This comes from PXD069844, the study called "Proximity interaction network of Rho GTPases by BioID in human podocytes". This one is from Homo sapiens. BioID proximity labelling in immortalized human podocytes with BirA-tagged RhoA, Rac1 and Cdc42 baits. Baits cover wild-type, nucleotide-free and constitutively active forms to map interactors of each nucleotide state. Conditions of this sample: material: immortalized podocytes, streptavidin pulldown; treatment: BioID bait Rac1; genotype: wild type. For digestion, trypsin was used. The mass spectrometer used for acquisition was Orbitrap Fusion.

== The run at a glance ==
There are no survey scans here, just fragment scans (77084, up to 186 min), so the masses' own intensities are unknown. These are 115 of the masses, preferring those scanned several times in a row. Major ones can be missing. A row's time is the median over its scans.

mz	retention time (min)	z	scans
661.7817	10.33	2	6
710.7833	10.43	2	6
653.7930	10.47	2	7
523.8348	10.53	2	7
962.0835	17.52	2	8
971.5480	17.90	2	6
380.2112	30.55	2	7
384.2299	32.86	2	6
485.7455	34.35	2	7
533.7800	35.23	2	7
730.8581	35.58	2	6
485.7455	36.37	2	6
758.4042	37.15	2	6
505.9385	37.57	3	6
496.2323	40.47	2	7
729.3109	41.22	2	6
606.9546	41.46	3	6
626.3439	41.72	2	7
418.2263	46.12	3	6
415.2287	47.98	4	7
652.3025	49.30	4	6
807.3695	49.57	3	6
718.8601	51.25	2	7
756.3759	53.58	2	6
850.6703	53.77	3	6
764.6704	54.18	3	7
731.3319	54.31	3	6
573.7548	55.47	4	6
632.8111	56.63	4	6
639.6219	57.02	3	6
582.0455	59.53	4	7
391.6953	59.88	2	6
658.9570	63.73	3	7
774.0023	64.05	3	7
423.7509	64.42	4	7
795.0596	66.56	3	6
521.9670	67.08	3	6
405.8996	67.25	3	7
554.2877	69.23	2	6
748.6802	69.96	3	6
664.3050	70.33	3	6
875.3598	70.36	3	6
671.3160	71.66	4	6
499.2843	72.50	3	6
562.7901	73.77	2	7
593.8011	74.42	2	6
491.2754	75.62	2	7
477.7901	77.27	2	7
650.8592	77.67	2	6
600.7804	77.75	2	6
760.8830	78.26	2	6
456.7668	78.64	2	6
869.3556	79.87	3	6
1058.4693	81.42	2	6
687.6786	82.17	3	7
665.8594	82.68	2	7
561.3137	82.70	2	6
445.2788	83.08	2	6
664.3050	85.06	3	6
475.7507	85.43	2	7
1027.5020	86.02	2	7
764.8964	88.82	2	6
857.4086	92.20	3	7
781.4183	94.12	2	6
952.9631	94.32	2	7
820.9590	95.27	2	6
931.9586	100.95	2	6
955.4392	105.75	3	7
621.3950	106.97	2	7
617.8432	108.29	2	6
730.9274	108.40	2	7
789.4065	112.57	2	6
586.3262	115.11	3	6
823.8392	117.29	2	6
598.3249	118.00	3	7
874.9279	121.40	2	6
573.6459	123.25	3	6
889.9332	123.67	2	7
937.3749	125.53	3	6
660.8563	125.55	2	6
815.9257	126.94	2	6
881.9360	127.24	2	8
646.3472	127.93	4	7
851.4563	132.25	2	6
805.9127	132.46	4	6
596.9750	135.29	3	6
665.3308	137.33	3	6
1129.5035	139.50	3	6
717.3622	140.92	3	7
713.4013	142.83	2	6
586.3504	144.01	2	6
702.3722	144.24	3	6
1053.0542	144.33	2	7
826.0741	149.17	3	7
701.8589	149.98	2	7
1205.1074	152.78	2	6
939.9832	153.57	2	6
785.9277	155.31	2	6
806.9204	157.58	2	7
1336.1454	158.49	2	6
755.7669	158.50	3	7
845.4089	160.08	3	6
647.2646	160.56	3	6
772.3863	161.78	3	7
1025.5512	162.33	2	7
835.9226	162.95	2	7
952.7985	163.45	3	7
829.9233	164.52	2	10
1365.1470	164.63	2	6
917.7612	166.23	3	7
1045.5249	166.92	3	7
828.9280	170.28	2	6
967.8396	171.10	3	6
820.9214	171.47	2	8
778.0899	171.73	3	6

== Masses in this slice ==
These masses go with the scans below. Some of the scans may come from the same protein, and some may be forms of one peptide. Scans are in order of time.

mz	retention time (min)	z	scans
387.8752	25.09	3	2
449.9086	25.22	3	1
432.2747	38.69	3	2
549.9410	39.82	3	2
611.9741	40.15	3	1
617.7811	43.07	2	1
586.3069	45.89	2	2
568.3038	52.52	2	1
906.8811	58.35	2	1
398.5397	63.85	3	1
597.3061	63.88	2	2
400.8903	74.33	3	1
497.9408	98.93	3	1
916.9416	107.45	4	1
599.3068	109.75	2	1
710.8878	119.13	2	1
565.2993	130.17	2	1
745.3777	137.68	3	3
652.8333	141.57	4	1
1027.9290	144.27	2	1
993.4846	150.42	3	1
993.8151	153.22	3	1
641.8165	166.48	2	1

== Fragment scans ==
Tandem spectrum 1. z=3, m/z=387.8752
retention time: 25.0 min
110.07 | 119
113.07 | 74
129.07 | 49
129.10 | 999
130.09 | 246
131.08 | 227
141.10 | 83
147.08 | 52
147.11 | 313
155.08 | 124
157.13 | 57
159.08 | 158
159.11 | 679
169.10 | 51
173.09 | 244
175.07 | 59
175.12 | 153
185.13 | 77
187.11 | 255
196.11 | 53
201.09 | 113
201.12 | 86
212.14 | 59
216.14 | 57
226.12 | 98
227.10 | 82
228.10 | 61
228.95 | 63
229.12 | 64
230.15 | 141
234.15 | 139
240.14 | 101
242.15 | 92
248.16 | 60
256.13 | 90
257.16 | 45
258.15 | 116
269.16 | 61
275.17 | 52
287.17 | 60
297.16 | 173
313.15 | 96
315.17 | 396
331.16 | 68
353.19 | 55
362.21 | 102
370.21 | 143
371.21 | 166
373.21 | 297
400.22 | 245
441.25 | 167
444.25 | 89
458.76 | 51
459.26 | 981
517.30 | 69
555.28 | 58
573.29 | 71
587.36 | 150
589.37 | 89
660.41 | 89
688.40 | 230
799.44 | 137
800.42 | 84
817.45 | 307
Sequence: ASSVETKPGASK (firm, 99%)
Interpreted peaks: 147.11: y1, 234.15: y2, 362.21: y4, 459.26: y5, 587.36: y6, 688.40: y7, 817.45: y8, 458.76: y9++, 159.08: b2, 800.42: b8, 129.10: y1-H2O, 130.09: y1-NH3, 216.14: y2-H2O, 287.17: y3-H2O, 173.09: y4-NH3++, 441.25: y5-H2O, 799.44: y8-H2O, 400.22: y8-H2O++, 228.10: b3-H2O, 131.08: a2, 226.12: internal PGA, 313.15: internal PGAS

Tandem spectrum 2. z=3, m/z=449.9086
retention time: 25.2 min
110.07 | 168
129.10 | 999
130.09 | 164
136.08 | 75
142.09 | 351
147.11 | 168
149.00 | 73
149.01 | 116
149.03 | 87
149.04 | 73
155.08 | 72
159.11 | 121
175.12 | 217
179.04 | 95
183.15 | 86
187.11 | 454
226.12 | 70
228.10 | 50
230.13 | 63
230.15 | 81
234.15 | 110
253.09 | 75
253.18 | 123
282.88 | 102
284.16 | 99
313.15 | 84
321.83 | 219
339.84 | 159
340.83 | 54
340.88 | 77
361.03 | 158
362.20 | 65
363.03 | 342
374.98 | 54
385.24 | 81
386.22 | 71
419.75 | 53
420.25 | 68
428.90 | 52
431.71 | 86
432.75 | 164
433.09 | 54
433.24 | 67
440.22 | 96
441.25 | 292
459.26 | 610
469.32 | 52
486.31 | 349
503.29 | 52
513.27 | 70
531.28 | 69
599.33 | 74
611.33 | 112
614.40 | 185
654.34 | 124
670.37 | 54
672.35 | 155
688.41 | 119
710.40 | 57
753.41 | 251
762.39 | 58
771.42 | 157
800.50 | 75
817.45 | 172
Against scan 1, the neutral mass is about 186.10 Da heavier. The peaks in common include that scan's y1, y2, y4, y5, y7 and y8.
Sequence: K(+58.01)ASSVETKPGASK (fair, 75%)
Interpreted peaks: 147.11: y1, 234.15: y2, 362.20: y4, 459.26: y5, 230.13: y5++, 688.41: y7, 817.45: y8, 531.28: b5, 129.10: y1-H2O, 130.09: y1-NH3, 441.25: y5-H2O, 513.27: b5-H2O, 159.11: a1, 230.15: a2, 226.12: internal PGA, 313.15: internal PGAS

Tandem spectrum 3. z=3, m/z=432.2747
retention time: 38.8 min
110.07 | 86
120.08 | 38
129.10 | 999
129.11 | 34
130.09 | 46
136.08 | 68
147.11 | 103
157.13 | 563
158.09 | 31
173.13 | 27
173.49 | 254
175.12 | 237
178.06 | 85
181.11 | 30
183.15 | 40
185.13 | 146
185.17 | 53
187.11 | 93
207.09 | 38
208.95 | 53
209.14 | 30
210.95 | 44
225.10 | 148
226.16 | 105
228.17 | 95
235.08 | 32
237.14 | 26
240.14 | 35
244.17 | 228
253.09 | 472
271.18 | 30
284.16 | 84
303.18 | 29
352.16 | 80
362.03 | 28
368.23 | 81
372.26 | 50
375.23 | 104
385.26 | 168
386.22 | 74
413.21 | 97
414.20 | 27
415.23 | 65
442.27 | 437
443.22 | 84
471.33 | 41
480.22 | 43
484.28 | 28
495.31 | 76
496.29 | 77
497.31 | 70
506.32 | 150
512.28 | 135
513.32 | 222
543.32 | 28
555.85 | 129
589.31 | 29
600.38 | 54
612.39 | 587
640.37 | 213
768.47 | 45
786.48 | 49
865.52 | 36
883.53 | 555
Sequence: ALVKPK(+58.01)EVKPK (fair, 75%)
Interpreted peaks: 147.11: y1, 244.17: y2, 372.26: y3, 471.33: y4, 600.38: y5, 786.48: y6, 883.53: y7, 442.27: y7++, 506.32: y8++, 555.85: y9++, 612.39: y10++, 185.13: b2, 129.10: y1-H2O, 130.09: y1-NH3, 226.16: y2-H2O, 768.47: y6-H2O, 865.52: y7-H2O, 497.31: y8-H2O++, 157.13: a2, 413.21: internal PK(+58.01)E, 512.28: internal PK(+58.01)EV, 543.32: internal K(+58.01)EVK, 640.37: internal PK(+58.01)EVK

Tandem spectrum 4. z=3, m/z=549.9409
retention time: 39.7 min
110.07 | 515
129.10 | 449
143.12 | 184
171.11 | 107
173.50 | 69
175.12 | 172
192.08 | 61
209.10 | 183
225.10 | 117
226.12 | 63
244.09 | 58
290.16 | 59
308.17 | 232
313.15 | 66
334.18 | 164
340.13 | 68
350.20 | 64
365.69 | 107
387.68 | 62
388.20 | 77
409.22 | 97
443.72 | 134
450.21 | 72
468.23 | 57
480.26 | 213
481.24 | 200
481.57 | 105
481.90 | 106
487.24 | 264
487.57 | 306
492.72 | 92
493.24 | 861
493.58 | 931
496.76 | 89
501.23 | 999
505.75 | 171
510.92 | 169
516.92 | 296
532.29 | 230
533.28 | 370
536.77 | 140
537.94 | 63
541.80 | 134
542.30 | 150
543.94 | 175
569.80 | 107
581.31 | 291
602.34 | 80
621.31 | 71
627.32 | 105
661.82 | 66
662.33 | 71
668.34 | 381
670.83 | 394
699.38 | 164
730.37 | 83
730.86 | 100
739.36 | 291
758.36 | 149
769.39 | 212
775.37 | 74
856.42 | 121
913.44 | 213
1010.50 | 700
Sequence: VAHSDKPGSTSTASFR (firm, 99%)
Interpreted peaks: 175.12: y1, 409.22: y3, 480.26: y4, 581.31: y5, 668.34: y6, 769.39: y7, 856.42: y8, 913.44: y9, 1010.50: y10, 505.75: y10++, 569.80: y11++, 627.32: y12++, 670.83: y13++, 739.36: y14++, 493.24: y14+++, 516.92: y15+++, 171.11: b2, 308.17: b3, 661.82: y13-H2O++, 290.16: b3-H2O, 621.31: b6-NH3, 775.37: b8-NH3, 388.20: b8-NH3++, 143.12: a2, 543.94: p-H2O+++, 340.13: internal HSD, 468.23: internal HSDK, 110.07: immonium H, 493.58: y14+++ M+1, 662.33: y13-H2O++ M+1

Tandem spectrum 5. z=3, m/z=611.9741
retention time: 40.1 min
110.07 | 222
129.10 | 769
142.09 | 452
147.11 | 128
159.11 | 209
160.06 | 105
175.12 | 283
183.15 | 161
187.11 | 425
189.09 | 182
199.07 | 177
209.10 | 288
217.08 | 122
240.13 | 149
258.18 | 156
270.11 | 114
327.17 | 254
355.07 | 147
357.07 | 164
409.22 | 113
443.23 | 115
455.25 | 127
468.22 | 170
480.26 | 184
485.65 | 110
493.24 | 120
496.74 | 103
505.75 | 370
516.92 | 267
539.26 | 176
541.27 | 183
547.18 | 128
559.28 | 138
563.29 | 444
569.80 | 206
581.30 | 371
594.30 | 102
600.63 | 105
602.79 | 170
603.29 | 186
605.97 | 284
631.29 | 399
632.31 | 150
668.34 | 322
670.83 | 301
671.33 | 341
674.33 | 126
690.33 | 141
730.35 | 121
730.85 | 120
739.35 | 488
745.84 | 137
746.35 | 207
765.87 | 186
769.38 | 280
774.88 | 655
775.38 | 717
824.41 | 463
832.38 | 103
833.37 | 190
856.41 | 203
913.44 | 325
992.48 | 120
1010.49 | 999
Against scan 4, the neutral mass is about 186.10 Da heavier. The peaks in common include that scan's y9, y10, y10++, y11++, y13++, y14++, y14+++ and y15+++.
Sequence: K(+58.01)VAHSDKPGSTSTASFR (fair, 70%)
Interpreted peaks: 175.12: y1, 409.22: y3, 480.26: y4, 668.34: y6, 769.38: y7, 856.41: y8, 913.44: y9, 1010.49: y10, 505.75: y10++, 569.80: y11++, 670.83: y13++, 739.35: y14++, 493.24: y14+++, 774.88: y15++, 516.92: y15+++, 581.30: b5, 824.41: b7, 992.48: y10-H2O, 496.74: y10-H2O++, 730.35: y14-H2O++, 730.85: y14-NH3++, 765.87: y15-H2O++, 563.29: b5-H2O, 159.11: a1, 258.18: a2, 605.97: p-H2O+++, 189.09: internal ST, 209.10: internal AH, 468.22: internal HSDK, 110.07: immonium H, 671.33: y13++ M+1, 775.38: y15++ M+1

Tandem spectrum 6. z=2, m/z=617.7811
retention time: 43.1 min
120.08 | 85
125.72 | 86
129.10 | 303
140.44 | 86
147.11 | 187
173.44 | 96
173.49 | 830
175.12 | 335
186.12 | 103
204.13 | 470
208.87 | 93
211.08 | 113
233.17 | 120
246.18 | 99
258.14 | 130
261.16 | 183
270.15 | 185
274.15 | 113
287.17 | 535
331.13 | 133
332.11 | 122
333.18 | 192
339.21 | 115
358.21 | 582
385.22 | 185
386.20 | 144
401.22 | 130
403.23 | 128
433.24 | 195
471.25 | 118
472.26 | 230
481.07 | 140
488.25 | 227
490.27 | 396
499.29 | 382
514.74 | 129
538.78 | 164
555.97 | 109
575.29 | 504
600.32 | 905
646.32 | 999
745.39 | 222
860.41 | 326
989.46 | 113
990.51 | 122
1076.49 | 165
Sequence: ASSEDVASSPER (firm, 99%)
Interpreted peaks: 175.12: y1, 401.22: y3, 488.25: y4, 575.29: y5, 646.32: y6, 745.39: y7, 860.41: y8, 989.46: y9, 1076.49: y10, 258.14: internal VAS

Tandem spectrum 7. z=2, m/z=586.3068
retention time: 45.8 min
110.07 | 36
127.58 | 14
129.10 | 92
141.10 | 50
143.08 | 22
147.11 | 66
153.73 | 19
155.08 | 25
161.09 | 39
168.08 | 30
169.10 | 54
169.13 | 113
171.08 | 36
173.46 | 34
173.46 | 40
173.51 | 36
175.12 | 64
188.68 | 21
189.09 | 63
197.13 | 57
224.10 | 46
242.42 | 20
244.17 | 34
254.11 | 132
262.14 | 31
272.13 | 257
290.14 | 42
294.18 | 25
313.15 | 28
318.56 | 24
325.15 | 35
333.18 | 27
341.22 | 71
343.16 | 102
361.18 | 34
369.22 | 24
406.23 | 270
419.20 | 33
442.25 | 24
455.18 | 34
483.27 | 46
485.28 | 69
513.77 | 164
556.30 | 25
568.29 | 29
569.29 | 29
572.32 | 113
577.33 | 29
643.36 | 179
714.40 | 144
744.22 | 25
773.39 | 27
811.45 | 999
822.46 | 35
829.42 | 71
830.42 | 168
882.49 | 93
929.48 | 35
Sequence: TSTAPAASPNVR (firm, 99%)
Interpreted peaks: 175.12: y1, 485.28: y4, 572.32: y5, 643.36: y6, 714.40: y7, 811.45: y8, 406.23: y8++, 882.49: y9, 189.09: b2, 290.14: b3, 361.18: b4, 483.27: y10-H2O++, 171.08: b2-H2O, 272.13: b3-H2O, 343.16: b4-H2O, 161.09: a2, 262.14: a3, 333.18: a4, 141.10: internal AP-CO, 143.08: internal AA, 169.10: internal AP

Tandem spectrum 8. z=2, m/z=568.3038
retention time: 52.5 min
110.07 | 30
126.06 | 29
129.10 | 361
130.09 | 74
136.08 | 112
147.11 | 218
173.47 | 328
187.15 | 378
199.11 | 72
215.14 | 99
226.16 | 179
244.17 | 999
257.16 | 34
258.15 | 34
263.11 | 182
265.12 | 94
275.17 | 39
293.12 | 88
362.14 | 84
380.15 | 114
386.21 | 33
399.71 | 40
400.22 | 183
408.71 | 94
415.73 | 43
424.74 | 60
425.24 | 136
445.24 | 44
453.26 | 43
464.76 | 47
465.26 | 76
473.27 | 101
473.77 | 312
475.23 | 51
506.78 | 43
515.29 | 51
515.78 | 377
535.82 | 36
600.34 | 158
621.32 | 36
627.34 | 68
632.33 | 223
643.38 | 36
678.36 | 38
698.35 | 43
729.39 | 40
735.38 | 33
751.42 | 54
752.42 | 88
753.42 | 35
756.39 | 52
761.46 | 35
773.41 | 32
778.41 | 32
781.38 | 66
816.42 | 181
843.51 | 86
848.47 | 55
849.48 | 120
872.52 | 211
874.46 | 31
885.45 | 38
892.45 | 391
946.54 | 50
Sequence: YESLKGVDPK (firm, 99%)
Interpreted peaks: 147.11: y1, 244.17: y2, 515.29: y5, 258.15: y5++, 643.38: y6, 843.51: y8, 293.12: b2, 380.15: b3, 621.32: b5, 678.36: b6, 892.45: b8, 129.10: y1-H2O, 130.09: y1-NH3, 226.16: y2-H2O, 362.14: b3-H2O, 475.23: b4-H2O, 265.12: a2, 400.22: internal KGVD, 136.08: immonium Y

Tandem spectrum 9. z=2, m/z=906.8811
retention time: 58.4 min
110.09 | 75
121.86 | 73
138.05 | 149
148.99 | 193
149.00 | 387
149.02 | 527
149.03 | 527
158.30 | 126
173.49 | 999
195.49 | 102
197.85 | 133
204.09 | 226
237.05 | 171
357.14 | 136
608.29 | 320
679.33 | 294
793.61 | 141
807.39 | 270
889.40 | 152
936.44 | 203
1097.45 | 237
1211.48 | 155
Sequence: ADTSLNNC(+58.01)EGAAGSTSEK (good, 90%)
Interpreted peaks: 608.29: y6, 679.33: y7, 807.39: y9, 936.44: y10, 1097.45: y11, 1211.48: y12, 357.14: b4-H2O

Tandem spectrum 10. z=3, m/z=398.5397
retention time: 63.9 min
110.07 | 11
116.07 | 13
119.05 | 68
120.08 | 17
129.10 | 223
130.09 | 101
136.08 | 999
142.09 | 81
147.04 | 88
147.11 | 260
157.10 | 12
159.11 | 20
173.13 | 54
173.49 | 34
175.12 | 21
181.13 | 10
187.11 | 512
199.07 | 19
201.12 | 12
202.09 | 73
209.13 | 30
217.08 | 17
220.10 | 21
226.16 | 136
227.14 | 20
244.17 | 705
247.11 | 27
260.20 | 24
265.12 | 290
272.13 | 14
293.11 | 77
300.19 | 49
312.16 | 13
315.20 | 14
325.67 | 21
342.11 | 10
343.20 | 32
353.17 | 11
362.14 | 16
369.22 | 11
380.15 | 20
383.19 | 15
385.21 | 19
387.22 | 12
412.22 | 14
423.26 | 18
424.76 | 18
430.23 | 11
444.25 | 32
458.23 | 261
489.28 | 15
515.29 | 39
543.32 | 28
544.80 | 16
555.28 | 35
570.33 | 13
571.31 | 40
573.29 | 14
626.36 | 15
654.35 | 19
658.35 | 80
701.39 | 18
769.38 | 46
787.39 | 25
Sequence: YESLK(+58.01)GVDPK (speculative, 35%)
Interpreted peaks: 147.11: y1, 244.17: y2, 701.39: y6, 293.11: b2, 380.15: b3, 129.10: y1-H2O, 130.09: y1-NH3, 226.16: y2-H2O, 227.14: y2-NH3, 362.14: b3-H2O, 265.12: a2, 157.10: internal GV, 173.13: internal SL-CO, 199.07: internal ES-H2O, 201.12: internal SL, 217.08: internal ES, 272.13: internal GVD, 300.19: internal LK(+58.01), 312.16: internal VDP, 343.20: internal K(+58.01)GV, 369.22: internal SLK(+58.01)-H2O, 387.22: internal SLK(+58.01), 444.25: internal SLK(+58.01)G, 458.23: internal K(+58.01)GVD, 136.08: immonium Y

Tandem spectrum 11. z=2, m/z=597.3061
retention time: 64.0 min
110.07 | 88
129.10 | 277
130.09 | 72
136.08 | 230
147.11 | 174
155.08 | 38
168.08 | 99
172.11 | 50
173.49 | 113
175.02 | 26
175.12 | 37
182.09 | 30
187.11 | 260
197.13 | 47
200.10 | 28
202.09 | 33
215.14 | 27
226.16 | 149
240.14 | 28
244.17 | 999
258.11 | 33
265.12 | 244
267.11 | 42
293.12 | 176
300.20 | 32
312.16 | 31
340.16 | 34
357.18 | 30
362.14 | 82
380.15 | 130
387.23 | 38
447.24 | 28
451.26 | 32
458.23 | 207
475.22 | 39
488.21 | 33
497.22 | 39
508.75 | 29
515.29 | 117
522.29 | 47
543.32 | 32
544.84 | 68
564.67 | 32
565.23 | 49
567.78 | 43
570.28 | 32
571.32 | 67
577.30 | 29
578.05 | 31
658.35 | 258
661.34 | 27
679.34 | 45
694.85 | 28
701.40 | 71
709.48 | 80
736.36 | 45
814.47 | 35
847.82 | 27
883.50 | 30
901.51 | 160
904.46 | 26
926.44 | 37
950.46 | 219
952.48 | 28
Relative to scan 8, the neutral mass is about 58.00 Da heavier. Recurring here: scan 8's b2, b3, y1, y2 and y5. Shifted by that mass: that scan's b5 to 679.34, b6 to 736.36, b8 to 950.46, y6 to 701.40, y8 to 901.51.
Sequence: YESLK(+58.01)GVDPK (fair, 75%)
Interpreted peaks: 147.11: y1, 244.17: y2, 515.29: y5, 701.40: y6, 814.47: y7, 901.51: y8, 451.26: y8++, 293.12: b2, 380.15: b3, 679.34: b5, 736.36: b6, 950.46: b8, 129.10: y1-H2O, 130.09: y1-NH3, 226.16: y2-H2O, 883.50: y8-H2O, 362.14: b3-H2O, 475.22: b4-H2O, 661.34: b5-H2O, 265.12: a2, 300.20: internal LK(+58.01), 312.16: internal VDP, 387.23: internal SLK(+58.01), 458.23: internal K(+58.01)GVD, 136.08: immonium Y

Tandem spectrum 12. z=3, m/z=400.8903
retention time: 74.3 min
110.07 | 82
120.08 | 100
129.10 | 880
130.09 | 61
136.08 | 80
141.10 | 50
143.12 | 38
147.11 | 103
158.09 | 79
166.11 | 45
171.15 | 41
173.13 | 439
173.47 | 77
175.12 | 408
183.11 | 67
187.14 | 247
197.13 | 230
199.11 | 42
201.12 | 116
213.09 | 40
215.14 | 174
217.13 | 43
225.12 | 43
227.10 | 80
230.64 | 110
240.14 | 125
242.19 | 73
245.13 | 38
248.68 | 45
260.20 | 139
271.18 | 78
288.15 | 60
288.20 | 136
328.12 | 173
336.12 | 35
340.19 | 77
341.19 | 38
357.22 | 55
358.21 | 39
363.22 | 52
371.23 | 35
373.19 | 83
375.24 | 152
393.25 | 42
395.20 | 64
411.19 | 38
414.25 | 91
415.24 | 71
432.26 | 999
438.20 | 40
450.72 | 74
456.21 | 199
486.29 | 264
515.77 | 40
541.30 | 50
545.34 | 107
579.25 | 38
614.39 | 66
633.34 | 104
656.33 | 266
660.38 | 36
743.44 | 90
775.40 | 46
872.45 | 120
Sequence: SLKPDDLGSLR (firm, 99%)
Interpreted peaks: 175.12: y1, 288.20: y2, 375.24: y3, 432.26: y4, 545.34: y5, 660.38: y6, 775.40: y7, 872.45: y8, 201.12: b2, 541.30: b5, 656.33: b6, 158.09: y1-NH3, 271.18: y2-NH3, 358.21: y3-NH3, 414.25: y4-H2O, 415.24: y4-NH3, 183.11: b2-H2O, 173.13: a2, 213.09: internal PD, 242.19: internal LK, 328.12: internal PDD, 341.19: internal KPD, 371.23: internal LGSL, 456.21: internal KPDD

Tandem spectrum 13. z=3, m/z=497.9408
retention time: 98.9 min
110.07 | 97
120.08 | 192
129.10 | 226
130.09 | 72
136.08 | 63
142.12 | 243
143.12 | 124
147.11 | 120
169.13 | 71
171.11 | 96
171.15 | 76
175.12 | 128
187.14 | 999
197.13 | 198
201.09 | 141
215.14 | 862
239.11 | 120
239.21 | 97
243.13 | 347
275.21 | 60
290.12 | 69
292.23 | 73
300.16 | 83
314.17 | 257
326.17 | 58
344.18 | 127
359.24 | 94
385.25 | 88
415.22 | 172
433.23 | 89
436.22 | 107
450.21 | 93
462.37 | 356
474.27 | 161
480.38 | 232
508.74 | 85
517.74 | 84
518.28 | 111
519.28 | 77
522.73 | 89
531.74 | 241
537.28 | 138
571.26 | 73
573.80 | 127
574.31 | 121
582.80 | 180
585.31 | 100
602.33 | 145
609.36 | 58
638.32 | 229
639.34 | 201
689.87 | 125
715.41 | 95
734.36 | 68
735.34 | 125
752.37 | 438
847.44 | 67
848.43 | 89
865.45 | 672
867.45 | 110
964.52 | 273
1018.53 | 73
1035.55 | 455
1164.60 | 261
Sequence: ITLEAVLNTTC(+58.01)KK (firm, 99%)
Interpreted peaks: 147.11: y1, 275.21: y2, 436.22: y3, 537.28: y4, 638.32: y5, 752.37: y6, 865.45: y7, 433.23: y7++, 964.52: y8, 1035.55: y9, 518.28: y9++, 1164.60: y10, 582.80: y10++, 639.34: y11++, 689.87: y12++, 215.14: b2, 129.10: y1-H2O, 130.09: y1-NH3, 734.36: y6-H2O, 735.34: y6-NH3, 847.44: y7-H2O, 848.43: y7-NH3, 1018.53: y9-NH3, 573.80: y10-H2O++, 197.13: b2-H2O, 609.36: b6-H2O, 187.14: a2, 143.12: internal AV-CO, 171.11: internal AV, 201.09: internal EA, 243.13: internal LE, 290.12: internal C(+58.01)K, 300.16: internal EAV, 314.17: internal LEA, 326.17: internal TLE-H2O, 344.18: internal TLE, 415.22: internal TLEA

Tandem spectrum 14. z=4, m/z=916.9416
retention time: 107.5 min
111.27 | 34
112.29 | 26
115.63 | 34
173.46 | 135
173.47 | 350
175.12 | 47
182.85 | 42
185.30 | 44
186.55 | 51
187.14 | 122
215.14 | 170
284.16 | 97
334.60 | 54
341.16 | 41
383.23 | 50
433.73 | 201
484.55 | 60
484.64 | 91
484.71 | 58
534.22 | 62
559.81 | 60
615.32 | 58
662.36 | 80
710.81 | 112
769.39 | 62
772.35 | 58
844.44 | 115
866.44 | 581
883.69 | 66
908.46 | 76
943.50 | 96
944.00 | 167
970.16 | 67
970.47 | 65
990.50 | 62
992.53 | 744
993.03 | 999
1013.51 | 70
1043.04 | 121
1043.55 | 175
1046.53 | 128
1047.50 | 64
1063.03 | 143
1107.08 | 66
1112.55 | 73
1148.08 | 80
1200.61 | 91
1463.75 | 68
Sequence: unassigned

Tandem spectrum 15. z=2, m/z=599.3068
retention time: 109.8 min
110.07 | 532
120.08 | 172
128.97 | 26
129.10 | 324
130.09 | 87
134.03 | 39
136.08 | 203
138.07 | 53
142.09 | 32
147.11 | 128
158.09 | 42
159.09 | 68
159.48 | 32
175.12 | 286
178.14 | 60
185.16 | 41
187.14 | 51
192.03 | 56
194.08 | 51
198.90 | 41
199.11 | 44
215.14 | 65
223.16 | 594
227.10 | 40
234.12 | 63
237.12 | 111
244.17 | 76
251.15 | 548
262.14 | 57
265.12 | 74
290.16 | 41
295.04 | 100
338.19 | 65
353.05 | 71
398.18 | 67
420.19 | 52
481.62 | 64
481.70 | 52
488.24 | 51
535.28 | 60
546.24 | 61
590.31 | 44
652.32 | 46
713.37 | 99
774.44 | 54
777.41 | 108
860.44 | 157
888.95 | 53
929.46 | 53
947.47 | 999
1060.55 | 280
Sequence: HLSFYIFDR (firm, 99%)
Interpreted peaks: 175.12: y1, 713.37: y5, 860.44: y6, 947.47: y7, 1060.55: y8, 251.15: b2, 338.19: b3, 158.09: y1-NH3, 420.19: y3-NH3, 929.46: y7-H2O, 234.12: b4-H2O++, 223.16: a2, 590.31: p-H2O++, 398.18: internal SFY, 110.07: immonium H, 120.08: immonium F, 136.08: immonium Y

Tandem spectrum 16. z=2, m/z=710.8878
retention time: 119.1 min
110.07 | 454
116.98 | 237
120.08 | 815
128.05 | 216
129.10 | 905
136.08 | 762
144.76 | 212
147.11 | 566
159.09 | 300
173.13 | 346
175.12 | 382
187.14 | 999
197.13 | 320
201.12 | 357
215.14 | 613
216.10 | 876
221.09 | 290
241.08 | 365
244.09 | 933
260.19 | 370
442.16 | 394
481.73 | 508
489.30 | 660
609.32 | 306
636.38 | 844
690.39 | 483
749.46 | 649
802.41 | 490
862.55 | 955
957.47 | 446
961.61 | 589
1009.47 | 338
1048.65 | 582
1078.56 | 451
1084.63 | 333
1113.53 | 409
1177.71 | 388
Sequence: NEESVLLFTQIK (firm, 99%)
Interpreted peaks: 147.11: y1, 260.19: y2, 489.30: y4, 636.38: y5, 749.46: y6, 862.55: y7, 961.61: y8, 1048.65: y9, 244.09: b2, 129.10: y1-H2O, 442.16: b4-H2O, 216.10: a2, 120.08: immonium F

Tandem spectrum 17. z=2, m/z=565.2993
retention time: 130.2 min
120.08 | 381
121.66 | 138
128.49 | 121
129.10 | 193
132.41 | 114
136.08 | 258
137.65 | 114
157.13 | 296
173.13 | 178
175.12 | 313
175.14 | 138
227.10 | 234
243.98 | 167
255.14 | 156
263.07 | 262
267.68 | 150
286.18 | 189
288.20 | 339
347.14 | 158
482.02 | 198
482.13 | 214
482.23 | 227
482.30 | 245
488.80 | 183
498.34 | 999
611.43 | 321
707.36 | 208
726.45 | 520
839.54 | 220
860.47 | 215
Sequence: EC(+58.01)LDLPLLR (firm, 99%)
Interpreted peaks: 175.12: y1, 288.20: y2, 498.34: y4, 611.43: y5, 726.45: y6, 839.54: y7, 263.07: a2

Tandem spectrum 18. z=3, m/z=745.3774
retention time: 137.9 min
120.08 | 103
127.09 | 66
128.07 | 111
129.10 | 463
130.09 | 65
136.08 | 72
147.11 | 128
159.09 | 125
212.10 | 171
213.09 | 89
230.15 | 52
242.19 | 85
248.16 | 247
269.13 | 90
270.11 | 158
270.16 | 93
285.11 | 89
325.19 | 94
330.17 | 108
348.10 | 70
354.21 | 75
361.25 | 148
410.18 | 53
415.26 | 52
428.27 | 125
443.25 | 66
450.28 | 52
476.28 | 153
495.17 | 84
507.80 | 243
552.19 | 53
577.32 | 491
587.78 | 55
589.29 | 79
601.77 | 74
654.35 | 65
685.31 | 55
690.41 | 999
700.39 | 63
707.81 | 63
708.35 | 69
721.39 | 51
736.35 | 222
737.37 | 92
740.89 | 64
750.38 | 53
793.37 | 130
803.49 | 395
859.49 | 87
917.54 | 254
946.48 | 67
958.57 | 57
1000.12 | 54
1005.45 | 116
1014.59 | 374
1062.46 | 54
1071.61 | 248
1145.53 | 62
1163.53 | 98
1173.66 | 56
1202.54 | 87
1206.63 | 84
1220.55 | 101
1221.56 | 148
Sequence: KIWC(+58.01)FGPDGTGPNILTDITK (firm, 99%)
Interpreted peaks: 147.11: y1, 248.16: y2, 361.25: y3, 476.28: y4, 577.32: y5, 690.41: y6, 803.49: y7, 917.54: y8, 1014.59: y9, 507.80: y9++, 1071.61: y10, 721.39: y14++, 242.19: b2, 428.27: b3, 589.29: b4, 736.35: b5, 793.37: b6, 1005.45: b8, 1163.53: b10, 1220.55: b11, 129.10: y1-H2O, 130.09: y1-NH3, 230.15: y2-H2O, 740.89: y15-H2O++, 1145.53: b10-H2O, 1202.54: b11-H2O, 601.77: b11-H2O++, 707.81: b13-NH3++, 708.35: a5, 212.10: internal PN, 213.09: internal PD, 269.13: internal GPN, 270.11: internal GPD, 325.19: internal PNI, 330.17: internal LTD, 348.10: internal WC(+58.01), 443.25: internal ILTD, 495.17: internal WC(+58.01)F, 552.19: internal WC(+58.01)FG, 654.35: internal PNILTD, 120.08: immonium F, 159.09: immonium W, 1221.56: b11 M+1

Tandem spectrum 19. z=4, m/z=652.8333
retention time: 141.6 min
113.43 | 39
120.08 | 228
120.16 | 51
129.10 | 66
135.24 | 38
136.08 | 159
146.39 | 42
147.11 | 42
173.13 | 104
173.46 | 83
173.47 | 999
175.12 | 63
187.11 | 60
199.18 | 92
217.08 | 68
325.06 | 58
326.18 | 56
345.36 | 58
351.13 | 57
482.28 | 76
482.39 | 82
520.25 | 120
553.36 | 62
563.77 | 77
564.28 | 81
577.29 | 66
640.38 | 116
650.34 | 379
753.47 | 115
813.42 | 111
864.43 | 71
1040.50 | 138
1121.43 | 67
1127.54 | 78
Sequence: no confident match

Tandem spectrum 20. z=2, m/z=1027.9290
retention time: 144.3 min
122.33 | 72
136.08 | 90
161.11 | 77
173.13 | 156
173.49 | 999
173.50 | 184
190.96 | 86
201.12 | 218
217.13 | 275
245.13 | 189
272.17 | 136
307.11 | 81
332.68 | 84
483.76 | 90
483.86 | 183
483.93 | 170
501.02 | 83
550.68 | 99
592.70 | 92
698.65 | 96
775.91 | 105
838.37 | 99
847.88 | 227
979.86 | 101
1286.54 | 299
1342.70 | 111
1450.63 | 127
Sequence: SLC(+58.01)PFYGEDFYC(+58.01)EIPR (good, 90%)
Interpreted peaks: 272.17: y2, 838.37: y6, 1286.54: y10, 201.12: b2, 173.13: a2, 136.08: immonium Y

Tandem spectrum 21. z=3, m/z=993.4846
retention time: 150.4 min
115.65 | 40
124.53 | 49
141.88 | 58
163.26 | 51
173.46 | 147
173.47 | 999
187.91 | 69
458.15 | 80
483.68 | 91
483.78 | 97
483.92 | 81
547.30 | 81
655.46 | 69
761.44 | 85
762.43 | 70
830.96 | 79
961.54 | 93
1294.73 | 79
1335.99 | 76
Sequence: IVEC(+58.01)QGLPIVNGQC(+58.01)DPYATVTLAGPFR at M+1 (tentative, 40%); or IVEC(+58.01)QGLPIVN(+0.98)GQC(+58.01)DPYATVTLAGPFR (speculative, 20%)
Deamidation and a 13C precursor both add about 1 Da.
Interpreted peaks, taking the likeliest candidate: 547.30: y5, 761.44: y7, 961.54: y9

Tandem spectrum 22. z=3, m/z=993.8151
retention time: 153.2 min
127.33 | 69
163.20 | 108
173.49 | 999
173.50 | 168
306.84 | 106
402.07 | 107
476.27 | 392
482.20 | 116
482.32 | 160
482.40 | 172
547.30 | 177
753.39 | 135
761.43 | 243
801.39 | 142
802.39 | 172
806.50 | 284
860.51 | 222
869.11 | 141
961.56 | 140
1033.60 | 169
Sequence: IVEC(+58.01)QGLPIVN(+0.98)GQC(+58.01)DPYATVTLAGPFR at M+1 (tentative, 55%)
Interpreted peaks: 476.27: y4, 547.30: y5, 761.43: y7, 860.51: y8, 961.56: y9, 801.39: b7, 802.39: b7 M+1

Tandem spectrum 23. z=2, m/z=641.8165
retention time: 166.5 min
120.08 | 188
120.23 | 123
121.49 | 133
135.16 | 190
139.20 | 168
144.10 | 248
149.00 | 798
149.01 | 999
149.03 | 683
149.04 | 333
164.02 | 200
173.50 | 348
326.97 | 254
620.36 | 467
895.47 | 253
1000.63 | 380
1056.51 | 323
Sequence: (+42.01)-AIC(+58.01)QFFLQGR (good, 90%)
Interpreted peaks: 620.36: y5, 895.47: y7, 1056.51: y8, 120.08: immonium F

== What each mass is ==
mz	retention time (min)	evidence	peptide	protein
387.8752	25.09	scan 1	ASSVETKPGASK	H1-1
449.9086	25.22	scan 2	K(+58.01)ASSVETKPGASK (uncertain)	H1-1, if the peptide is right
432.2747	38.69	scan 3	ALVKPK(+58.01)EVKPK (uncertain)	RPL29, if the peptide is right
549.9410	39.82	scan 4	VAHSDKPGSTSTASFR	VAPA
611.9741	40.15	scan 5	K(+58.01)VAHSDKPGSTSTASFR (uncertain)	VAPA, if the peptide is right
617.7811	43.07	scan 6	ASSEDVASSPER	LRMDA
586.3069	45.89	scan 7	TSTAPAASPNVR	PC
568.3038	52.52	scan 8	YESLKGVDPK	RPL29
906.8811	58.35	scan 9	ADTSLNNC(+58.01)EGAAGSTSEK	ZFAND5
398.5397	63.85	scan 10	YESLK(+58.01)GVDPK (only a guess)	RPL29, if the peptide is right
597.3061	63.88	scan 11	YESLK(+58.01)GVDPK (uncertain)	RPL29, if the peptide is right
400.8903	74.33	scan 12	SLKPDDLGSLR	RASA3
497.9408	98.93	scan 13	ITLEAVLNTTC(+58.01)KK	ZCCHC17
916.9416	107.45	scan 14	unassigned	-
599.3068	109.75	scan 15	HLSFYIFDR	RASA3
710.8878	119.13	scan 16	NEESVLLFTQIK	CENPC
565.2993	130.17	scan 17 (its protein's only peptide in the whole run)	EC(+58.01)LDLPLLR	SYTL2 (rests on one peptide)
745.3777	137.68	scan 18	KIWC(+58.01)FGPDGTGPNILTDITK	EEF2
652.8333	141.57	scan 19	unassigned	-
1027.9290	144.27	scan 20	SLC(+58.01)PFYGEDFYC(+58.01)EIPR	RASA3
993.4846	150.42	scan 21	IVEC(+58.01)QGLPIVNGQC(+58.01)DPYATVTLAGPFR at M+1 (only a guess)	RASA3, if the peptide is right
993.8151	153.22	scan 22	IVEC(+58.01)QGLPIVN(+0.98)GQC(+58.01)DPYATVTLAGPFR at M+1 (uncertain)	RASA3, if the peptide is right
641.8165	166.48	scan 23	(+42.01)-AIC(+58.01)QFFLQGR	NUP42

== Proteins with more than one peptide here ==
- Scans 12, 15 and 20: 3 peptides of Ras GTPase-activating protein 3 (RASA3, Q14644). These scans cover residues 56-71, 75-83 and 274-284 of its 834 residues. Scans 21 and 22 may belong here too.